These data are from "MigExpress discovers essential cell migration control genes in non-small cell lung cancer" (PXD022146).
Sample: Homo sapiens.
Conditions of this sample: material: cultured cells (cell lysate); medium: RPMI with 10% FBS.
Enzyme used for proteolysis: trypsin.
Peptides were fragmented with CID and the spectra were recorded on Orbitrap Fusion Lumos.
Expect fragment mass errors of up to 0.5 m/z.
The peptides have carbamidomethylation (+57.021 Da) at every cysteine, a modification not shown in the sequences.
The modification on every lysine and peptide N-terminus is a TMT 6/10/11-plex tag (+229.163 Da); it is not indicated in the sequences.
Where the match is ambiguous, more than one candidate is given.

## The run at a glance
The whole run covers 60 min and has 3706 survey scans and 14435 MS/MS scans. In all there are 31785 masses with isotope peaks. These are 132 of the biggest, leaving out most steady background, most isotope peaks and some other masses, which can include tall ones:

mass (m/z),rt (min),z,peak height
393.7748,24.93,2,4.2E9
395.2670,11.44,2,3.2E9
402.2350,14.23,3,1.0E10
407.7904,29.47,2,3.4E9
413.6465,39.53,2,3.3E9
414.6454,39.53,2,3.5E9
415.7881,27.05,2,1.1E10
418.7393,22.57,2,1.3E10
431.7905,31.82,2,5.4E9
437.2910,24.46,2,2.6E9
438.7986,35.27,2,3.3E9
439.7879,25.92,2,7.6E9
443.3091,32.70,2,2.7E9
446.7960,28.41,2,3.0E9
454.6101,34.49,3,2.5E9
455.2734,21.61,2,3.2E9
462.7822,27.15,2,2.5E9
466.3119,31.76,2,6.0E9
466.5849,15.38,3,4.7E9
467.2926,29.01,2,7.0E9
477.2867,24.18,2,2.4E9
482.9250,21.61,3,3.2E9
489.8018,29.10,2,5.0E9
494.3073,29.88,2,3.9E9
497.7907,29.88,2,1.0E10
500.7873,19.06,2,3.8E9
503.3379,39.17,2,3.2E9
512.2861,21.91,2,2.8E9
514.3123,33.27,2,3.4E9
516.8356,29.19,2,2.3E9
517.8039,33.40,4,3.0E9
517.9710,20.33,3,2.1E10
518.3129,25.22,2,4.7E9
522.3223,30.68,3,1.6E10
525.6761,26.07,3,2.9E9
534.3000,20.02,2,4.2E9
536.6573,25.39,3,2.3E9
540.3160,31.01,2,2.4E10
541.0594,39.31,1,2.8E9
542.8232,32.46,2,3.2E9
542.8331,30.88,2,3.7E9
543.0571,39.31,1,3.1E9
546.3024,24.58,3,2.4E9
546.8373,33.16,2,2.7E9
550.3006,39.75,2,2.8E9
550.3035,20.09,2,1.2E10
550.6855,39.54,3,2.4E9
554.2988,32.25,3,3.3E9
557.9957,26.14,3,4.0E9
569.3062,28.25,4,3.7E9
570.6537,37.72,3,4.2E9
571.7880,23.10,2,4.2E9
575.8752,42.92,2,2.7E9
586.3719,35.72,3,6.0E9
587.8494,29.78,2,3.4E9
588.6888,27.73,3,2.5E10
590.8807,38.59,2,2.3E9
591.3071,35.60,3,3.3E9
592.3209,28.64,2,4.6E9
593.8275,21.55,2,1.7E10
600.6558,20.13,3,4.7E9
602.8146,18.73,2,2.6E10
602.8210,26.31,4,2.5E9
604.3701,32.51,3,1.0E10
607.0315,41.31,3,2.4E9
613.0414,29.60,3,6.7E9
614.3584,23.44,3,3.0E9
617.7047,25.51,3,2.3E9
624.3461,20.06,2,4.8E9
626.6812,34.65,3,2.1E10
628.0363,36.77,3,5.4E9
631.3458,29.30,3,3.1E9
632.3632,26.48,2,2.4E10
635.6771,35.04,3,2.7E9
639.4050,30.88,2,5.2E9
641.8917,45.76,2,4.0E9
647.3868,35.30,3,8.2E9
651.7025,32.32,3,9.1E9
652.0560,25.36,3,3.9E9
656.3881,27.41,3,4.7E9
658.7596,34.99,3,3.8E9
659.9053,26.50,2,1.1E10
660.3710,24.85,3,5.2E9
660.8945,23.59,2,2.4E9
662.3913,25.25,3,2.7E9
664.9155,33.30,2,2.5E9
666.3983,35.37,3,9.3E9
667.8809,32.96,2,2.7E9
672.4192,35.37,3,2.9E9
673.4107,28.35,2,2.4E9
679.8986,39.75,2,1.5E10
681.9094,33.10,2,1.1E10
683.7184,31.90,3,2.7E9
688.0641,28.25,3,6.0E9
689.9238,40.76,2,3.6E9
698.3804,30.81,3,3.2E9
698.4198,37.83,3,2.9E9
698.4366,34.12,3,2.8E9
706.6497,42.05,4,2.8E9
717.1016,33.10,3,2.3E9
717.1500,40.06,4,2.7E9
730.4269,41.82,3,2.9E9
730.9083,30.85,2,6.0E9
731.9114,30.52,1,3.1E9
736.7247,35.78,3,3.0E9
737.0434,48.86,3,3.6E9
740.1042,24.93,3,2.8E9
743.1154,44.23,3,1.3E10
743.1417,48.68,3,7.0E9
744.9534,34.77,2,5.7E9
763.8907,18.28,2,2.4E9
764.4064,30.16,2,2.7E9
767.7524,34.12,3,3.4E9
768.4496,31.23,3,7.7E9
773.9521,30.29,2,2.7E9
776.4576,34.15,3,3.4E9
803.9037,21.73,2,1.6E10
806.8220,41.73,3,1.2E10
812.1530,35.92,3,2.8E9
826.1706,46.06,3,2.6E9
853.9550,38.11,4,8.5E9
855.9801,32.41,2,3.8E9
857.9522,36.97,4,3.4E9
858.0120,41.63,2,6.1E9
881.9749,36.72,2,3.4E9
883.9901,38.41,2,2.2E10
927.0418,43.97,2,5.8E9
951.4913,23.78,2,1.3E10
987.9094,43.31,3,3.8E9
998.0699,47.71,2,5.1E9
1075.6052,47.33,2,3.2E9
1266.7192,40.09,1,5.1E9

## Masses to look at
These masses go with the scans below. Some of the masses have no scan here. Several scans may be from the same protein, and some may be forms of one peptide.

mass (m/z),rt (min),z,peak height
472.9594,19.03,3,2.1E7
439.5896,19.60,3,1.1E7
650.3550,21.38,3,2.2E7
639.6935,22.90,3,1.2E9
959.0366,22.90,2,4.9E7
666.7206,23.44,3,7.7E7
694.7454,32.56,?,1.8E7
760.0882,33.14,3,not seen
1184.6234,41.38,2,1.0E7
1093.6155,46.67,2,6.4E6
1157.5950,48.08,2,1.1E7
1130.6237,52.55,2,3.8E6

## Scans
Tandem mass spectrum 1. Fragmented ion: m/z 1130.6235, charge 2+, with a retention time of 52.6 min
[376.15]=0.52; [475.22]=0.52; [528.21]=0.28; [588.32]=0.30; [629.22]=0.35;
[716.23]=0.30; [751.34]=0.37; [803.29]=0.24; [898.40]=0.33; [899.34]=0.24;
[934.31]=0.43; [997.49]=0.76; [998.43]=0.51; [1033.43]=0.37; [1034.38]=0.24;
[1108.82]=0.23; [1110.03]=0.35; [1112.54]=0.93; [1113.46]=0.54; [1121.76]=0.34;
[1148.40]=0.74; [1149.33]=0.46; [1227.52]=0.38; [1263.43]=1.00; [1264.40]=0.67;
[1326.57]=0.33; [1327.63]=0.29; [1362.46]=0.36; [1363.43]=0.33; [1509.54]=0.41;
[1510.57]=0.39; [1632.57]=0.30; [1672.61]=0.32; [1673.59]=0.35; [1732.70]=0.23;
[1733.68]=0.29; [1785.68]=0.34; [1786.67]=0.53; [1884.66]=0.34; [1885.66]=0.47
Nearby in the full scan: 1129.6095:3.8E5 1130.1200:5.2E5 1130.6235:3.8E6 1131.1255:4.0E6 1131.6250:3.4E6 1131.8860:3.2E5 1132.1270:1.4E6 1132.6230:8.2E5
ID: GQLTSSMVDDVFYIVK
Probability: 0.99
Protein: Conserved oligomeric Golgi complex subunit 4 (COG4, Q9H9E3)
Peak identities: 376.15 (y1 +K) | 475.22 (y2 +V) | 588.32 (y3 +I) | 751.34 (y4 +Y) | 898.40 (y5 +F) | 997.49 (y6 +V) | 1112.54 (y7 +D) | 1227.52 (y8 +D) | 1326.57 (y9 +V) | 1732.70 (y13) | 528.21 (b3 +GQL) | 629.22 (b4 +T) | 716.23 (b5 +S) | 803.29 (b6 +S) | 934.31 (b7 +M) | 1033.43 (b8 +V) | 1148.40 (b9 +D) | 1263.43 (b10 +D) | 1362.46 (b11 +V) | 1509.54 (b12 +F) | 1672.61 (b13 +Y) | 1785.68 (b14 +I) | 1884.66 (b15 +V) | 1121.76 (prec-H2O^2+) | 899.34 (y5 isotope) | 998.43 (y6 isotope) | 1034.38 (b8 isotope) | 1113.46 (y7 isotope) | 1149.33 (b9 isotope) | 1264.40 (b10 isotope) | 1327.63 (y9 isotope) | 1363.43 (b11 isotope) | 1510.57 (b12 isotope) | 1673.59 (b13 isotope) | 1733.68 (y13 isotope) | 1885.66 (b15 isotope)

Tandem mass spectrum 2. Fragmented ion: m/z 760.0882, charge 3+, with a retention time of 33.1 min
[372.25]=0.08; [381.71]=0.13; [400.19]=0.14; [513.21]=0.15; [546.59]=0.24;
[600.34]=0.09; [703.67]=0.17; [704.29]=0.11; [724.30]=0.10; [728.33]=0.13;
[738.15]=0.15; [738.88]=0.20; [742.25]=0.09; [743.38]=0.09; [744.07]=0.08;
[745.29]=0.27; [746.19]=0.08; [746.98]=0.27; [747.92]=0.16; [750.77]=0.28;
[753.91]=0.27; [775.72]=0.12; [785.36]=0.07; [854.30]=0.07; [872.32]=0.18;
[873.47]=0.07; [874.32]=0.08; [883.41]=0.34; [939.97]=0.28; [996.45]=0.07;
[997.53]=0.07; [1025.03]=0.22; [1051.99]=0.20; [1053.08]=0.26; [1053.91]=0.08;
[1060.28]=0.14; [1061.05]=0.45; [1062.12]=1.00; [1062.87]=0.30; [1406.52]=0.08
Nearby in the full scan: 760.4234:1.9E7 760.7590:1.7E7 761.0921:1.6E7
ID: not identified

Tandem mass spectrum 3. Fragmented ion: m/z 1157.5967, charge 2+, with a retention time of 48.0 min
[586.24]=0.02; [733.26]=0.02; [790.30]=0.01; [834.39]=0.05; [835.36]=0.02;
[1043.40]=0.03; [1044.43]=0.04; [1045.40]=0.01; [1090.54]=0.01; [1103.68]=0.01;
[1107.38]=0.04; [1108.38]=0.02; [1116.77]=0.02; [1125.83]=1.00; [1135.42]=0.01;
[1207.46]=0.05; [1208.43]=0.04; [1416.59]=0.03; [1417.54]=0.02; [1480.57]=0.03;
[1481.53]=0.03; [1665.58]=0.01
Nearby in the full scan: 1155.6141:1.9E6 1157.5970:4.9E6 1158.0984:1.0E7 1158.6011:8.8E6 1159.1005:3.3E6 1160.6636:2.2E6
ID: GLGEFTPLYPM[Oxidation]LFGGGQER
Probability: 0.90
Protein: Selenocysteine lyase (SCLY, Q96I15)
Peak identities: 1107.38 (y10) | 1480.57 (y13 +PLY) | 586.24 (b4) | 834.39 (b6 +FT) | 1044.43 (b8 +PL) | 1207.46 (b9 +Y) | 835.36 (b6 isotope) | 1045.40 (b8 isotope) | 1108.38 (y10 isotope) | 1208.43 (b9 isotope) | 1481.53 (y13 isotope)

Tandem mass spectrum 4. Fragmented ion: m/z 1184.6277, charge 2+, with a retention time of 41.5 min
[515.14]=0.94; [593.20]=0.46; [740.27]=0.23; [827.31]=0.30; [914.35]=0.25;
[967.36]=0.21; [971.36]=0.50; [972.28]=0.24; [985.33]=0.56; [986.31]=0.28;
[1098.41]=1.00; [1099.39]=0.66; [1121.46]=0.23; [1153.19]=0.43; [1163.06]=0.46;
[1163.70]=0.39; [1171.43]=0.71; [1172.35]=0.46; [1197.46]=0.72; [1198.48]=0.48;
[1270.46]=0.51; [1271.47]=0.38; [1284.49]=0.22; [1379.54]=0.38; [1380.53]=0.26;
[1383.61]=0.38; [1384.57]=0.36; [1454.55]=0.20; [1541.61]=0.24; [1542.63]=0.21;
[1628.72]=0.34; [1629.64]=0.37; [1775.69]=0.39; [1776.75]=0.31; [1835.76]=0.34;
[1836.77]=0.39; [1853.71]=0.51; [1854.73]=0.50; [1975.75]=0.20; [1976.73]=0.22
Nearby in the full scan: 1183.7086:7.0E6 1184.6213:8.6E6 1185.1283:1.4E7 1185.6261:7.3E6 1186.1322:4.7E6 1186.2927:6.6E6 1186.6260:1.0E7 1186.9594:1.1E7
ID: YAEFSSALVSINQTIPNER
Probability: 0.99
Protein: Vacuolar protein sorting-associated protein 52 homolog (VPS52, Q8N1B4)
Peak identities: 515.14 (y4) | 971.36 (y8) | 1171.43 (y10 +SI) | 1270.46 (y11 +V) | 1383.61 (y12 +L) | 1454.55 (y13 +A) | 1541.61 (y14 +S) | 1628.72 (y15 +S) | 1775.69 (y16 +F) | 1975.75 (y18 +AE) | 593.20 (b3 +YAE) | 740.27 (b4 +F) | 827.31 (b5 +S) | 914.35 (b6 +S) | 985.33 (b7 +A) | 1098.41 (b8 +L) | 1197.46 (b9 +V) | 1284.49 (b10 +S) | 1853.71 (b15) | 967.36 (b7-H2O) | 972.28 (y8 isotope) | 986.31 (b7 isotope) | 1099.39 (b8 isotope) | 1172.35 (y10 isotope) | 1198.48 (b9 isotope) | 1271.47 (y11 isotope) | 1384.57 (y12 isotope) | 1542.63 (y14 isotope) | 1629.64 (y15 isotope) | 1776.75 (y16 isotope) | 1854.73 (b15 isotope) | 1976.73 (y18 isotope)

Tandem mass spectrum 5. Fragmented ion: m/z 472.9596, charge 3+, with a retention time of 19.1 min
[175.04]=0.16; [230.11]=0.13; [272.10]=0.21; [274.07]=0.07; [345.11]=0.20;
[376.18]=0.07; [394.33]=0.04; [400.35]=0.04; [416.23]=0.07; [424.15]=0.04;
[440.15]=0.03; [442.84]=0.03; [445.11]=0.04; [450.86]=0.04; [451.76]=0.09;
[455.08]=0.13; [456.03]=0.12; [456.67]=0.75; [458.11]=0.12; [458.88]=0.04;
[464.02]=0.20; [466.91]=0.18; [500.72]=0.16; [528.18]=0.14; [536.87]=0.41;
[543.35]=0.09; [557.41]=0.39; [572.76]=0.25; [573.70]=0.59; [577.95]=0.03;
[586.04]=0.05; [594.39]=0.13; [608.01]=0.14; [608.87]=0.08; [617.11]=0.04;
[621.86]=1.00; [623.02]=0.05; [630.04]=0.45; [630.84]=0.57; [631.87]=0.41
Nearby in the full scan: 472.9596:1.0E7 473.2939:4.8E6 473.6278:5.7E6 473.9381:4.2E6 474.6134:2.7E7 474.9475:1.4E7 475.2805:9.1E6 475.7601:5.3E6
ID: KEELNAVR
Probability: 0.95
Protein: Dystrophin (DMD, P11532)
Peak identities: 175.04 (y1 +R) | 274.07 (y2 +V) | 345.11 (y3 +A) | 230.11 (y4^2+ +N) | 536.87 (b5^2+) | 572.76 (b6^2+ +A) | 621.86 (b7^2+ +V) | 466.91 (prec-H2O^3+)

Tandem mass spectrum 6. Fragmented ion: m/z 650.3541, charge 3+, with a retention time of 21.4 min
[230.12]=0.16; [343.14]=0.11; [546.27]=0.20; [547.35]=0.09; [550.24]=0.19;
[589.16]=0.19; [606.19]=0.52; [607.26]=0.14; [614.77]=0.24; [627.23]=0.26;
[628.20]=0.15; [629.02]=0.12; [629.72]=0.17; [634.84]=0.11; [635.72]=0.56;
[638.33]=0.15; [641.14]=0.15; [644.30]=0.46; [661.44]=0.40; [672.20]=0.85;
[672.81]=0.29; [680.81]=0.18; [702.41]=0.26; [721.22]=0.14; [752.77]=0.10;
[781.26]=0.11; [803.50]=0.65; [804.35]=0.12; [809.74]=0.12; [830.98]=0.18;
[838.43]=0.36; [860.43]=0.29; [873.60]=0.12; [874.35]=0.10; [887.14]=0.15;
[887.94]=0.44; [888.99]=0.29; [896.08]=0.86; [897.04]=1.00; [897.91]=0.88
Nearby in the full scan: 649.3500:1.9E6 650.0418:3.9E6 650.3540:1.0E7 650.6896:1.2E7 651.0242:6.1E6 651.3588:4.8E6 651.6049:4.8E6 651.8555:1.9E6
ID: TNTPVKEDW[Dioxidation]NVR
Probability: 0.90
Protein: General transcription factor II-I (GTF2I, P78347)
Peak identities: 606.19 (y4) | 721.22 (y5 +D) | 702.41 (y9^2+) | 752.77 (y10^2+ +T) | 546.27 (b3 +TNT) | 550.24 (b6^2+ +PVK) | 614.77 (b7^2+ +E) | 672.20 (b8^2+ +D) | 838.43 (b10^2+ +W[Dioxidation]N) | 887.94 (b11^2+ +V) | 644.30 (prec-H2O^3+) | 547.35 (b3 isotope) | 607.26 (y4 isotope)

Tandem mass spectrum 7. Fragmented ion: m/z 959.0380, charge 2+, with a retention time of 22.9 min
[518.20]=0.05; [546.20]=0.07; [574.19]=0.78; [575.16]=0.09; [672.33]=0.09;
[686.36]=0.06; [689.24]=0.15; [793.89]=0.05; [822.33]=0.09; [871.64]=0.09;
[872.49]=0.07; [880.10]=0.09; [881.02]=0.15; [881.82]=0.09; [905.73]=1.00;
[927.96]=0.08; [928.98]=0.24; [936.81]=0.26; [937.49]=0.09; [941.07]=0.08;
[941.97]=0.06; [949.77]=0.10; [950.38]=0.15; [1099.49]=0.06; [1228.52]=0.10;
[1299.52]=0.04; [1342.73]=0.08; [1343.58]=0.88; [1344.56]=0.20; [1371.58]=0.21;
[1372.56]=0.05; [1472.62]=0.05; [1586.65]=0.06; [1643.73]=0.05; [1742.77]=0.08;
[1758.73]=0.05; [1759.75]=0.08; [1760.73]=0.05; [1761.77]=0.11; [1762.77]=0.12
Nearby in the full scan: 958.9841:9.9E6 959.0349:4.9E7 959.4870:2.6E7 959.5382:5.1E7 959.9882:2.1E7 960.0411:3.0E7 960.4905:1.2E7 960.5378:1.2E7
Relative to scan 6, the neutral mass is about 31.98 Da lighter. The peaks in common include that scan's b3 and b8^2+. Moved by the same mass, divided by the ion's charge: scan 6's b10^2+ to 822.33, y4 to 574.19, y5 to 689.24, y9^2+ to 686.36.
ID: TNTPVKEDWNVR
Probability: 0.99
Protein: General transcription factor II-I (GTF2I, P78347)
Peak identities: 574.19 (y4) | 689.24 (y5 +D) | 1371.58 (y9) | 686.36 (y9^2+) | 1472.62 (y10 +T) | 1586.65 (y11 +N) | 793.89 (y11^2+) | 546.20 (b3 +TNT) | 1099.49 (b6 +PVK) | 1228.52 (b7 +E) | 1343.58 (b8 +D) | 672.33 (b8^2+) | 1643.73 (b10 +WN) | 822.33 (b10^2+) | 1742.77 (b11 +V) | 518.20 (a3) | 949.77 (prec-H2O^2+) | 575.16 (y4 isotope) | 1344.56 (b8 isotope) | 1372.56 (y9 isotope)

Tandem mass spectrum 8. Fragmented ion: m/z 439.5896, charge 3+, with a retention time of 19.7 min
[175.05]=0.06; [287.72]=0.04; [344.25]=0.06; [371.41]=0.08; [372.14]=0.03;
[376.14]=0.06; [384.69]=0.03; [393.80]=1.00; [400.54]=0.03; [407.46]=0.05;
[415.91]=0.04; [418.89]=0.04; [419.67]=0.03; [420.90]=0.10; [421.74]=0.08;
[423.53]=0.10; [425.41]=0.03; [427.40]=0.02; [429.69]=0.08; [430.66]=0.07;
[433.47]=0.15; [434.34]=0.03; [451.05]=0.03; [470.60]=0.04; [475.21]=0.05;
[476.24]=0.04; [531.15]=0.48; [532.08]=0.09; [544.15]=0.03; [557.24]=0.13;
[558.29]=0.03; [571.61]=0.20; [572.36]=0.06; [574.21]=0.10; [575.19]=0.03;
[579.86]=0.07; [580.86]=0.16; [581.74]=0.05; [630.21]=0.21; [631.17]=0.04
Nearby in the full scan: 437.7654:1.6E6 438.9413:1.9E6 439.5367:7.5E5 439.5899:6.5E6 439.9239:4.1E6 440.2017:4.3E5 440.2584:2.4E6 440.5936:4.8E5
ID: GEDVLGSVRR
Probability: 0.99
Protein: Methionine--tRNA ligase, cytoplasmic (MARS1, P56192)
Peak identities: 175.05 (y1 +R) | 574.21 (y5) | 287.72 (y5^2+) | 393.80 (y7^2+ +VL) | 531.15 (b3 +GED) | 630.21 (b4 +V) | 372.14 (b5^2+ +L) | 571.61 (b9^2+) | 557.24 (y5-NH3) | 433.47 (prec-H2O^3+) | 532.08 (b3 isotope) | 558.29 (y5-NH3 isotope) | 575.19 (y5 isotope) | 631.17 (b4 isotope)

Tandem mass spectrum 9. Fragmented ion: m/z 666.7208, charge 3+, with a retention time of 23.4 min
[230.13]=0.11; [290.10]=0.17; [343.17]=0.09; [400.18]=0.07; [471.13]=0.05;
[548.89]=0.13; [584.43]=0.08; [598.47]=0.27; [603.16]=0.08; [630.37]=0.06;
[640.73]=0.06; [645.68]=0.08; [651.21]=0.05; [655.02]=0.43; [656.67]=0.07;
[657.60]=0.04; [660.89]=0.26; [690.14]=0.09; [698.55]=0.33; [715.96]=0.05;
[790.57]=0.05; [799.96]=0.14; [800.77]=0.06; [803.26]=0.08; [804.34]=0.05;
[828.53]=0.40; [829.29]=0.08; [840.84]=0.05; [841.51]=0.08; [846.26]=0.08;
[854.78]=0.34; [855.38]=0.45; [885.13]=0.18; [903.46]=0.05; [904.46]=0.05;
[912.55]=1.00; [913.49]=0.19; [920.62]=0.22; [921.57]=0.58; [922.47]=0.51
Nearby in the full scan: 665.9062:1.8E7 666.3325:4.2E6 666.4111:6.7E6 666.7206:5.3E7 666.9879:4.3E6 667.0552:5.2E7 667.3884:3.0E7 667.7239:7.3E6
ID: LGPAGNKVISPSEDR
Probability: 0.99
Protein: Protein kinase C alpha type (PRKCA, P17252)
Peak identities: 290.10 (y2 +DR) | 603.16 (y5 +PSE) | 690.14 (y6 +S) | 803.26 (y7 +I) | 630.37 (y9^2+ +KV) | 715.96 (y11^2+ +GN) | 799.96 (y13^2+ +PA) | 828.53 (y14^2+ +G) | 343.17 (b1 +L) | 400.18 (b2 +G) | 548.89 (b7^2+) | 598.47 (b8^2+ +V) | 655.02 (b9^2+ +I) | 698.55 (b10^2+ +S) | 790.57 (b12^2+ +PS) | 855.38 (b13^2+ +E) | 912.55 (b14^2+ +D) | 903.46 (b14-H2O^2+) | 660.89 (prec-H2O^3+) | 804.34 (y7 isotope)

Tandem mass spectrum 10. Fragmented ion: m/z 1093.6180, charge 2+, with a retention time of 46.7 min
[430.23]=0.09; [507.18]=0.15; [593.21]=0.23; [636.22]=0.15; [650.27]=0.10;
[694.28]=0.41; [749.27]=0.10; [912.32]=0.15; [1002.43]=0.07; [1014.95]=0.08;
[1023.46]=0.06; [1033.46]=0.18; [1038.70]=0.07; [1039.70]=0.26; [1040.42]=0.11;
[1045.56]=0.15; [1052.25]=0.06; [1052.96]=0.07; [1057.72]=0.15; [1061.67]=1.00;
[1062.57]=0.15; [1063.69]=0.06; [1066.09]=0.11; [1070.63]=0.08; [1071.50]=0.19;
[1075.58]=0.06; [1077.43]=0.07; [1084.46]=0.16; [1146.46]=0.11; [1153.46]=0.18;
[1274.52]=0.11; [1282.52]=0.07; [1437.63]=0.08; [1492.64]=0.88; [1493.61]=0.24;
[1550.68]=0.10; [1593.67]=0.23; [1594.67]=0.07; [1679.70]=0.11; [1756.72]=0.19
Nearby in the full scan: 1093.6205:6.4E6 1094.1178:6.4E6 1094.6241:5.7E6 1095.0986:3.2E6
ID: SIYTPLELQYIEMK
Probability: 0.99
Protein: DNA mismatch repair protein Msh3 (MSH3, P20585)
Peak identities: 507.18 (y2 +MK) | 636.22 (y3 +E) | 749.27 (y4 +I) | 912.32 (y5 +Y) | 1040.42 (y6 +Q) | 1153.46 (y7 +L) | 1282.52 (y8 +E) | 1492.64 (y10 +PL) | 1593.67 (y11 +T) | 1756.72 (y12 +Y) | 430.23 (b2 +SI) | 593.21 (b3 +Y) | 694.28 (b4 +T) | 1033.46 (b7 +PLE) | 1146.46 (b8 +L) | 1274.52 (b9 +Q) | 1437.63 (b10 +Y) | 1550.68 (b11 +I) | 1679.70 (b12 +E) | 1023.46 (y6-NH3) | 1084.46 (prec-H2O^2+) | 1493.61 (y10 isotope) | 1594.67 (y11 isotope)

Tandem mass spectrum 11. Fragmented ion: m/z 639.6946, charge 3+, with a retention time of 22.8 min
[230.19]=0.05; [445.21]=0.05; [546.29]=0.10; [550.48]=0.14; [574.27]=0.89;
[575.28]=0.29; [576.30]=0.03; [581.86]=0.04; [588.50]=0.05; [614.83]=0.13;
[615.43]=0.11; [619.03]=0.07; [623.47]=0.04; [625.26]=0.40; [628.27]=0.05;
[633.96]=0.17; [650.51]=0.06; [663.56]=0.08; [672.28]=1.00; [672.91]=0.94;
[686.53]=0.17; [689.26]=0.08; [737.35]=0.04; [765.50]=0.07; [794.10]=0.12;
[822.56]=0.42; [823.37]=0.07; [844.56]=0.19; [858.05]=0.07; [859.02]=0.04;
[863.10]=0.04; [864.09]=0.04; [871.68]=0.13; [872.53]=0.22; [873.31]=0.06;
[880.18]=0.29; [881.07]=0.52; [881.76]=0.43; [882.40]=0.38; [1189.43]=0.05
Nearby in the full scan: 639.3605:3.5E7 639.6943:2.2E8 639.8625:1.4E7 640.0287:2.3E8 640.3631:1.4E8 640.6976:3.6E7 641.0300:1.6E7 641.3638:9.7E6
Same neutral mass as scan 7, in a different charge state and at about the same time. Shared peaks include that scan's b3, b8^2+, b10^2+, y4, y5, y9^2+ and y11^2+.
ID: TNTPVKEDWNVR
Probability: 0.99
Protein: General transcription factor II-I (GTF2I, P78347)
Peak identities: 574.27 (y4) | 689.26 (y5 +D) | 588.50 (y7^2+ +KE) | 686.53 (y9^2+ +PV) | 737.35 (y10^2+ +T) | 794.10 (y11^2+ +N) | 445.21 (b2 +TN) | 546.29 (b3 +T) | 550.48 (b6^2+ +PVK) | 614.83 (b7^2+ +E) | 672.28 (b8^2+ +D) | 765.50 (b9^2+ +W) | 822.56 (b10^2+ +N) | 871.68 (b11^2+ +V) | 625.26 (b4-H2O) | 663.56 (b8-H2O^2+) | 863.10 (b11-H2O^2+) | 633.96 (prec-H2O^3+) | 575.28 (y4 isotope)

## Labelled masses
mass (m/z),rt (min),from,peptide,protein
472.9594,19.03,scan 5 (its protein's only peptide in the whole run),KEELNAVR,DMD (rests on one peptide)
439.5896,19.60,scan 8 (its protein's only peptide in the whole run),GEDVLGSVRR,MARS1 (rests on one peptide)
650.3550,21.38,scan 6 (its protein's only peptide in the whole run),TNTPVKEDW[Dioxidation]NVR,GTF2I (rests on one peptide)
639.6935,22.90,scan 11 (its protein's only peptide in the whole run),TNTPVKEDWNVR,GTF2I (rests on one peptide)
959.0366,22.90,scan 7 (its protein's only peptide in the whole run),TNTPVKEDWNVR,GTF2I (rests on one peptide)
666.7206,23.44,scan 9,LGPAGNKVISPSEDR,PRKCA
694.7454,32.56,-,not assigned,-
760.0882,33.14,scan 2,not assigned,-
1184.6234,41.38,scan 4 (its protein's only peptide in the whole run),YAEFSSALVSINQTIPNER,VPS52 (rests on one peptide)
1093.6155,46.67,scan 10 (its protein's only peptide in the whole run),SIYTPLELQYIEMK,MSH3 (rests on one peptide)
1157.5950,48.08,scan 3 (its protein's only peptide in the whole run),GLGEFTPLYPM[Oxidation]LFGGGQER,SCLY (rests on one peptide)
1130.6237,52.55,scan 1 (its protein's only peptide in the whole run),GQLTSSMVDDVFYIVK,COG4 (rests on one peptide)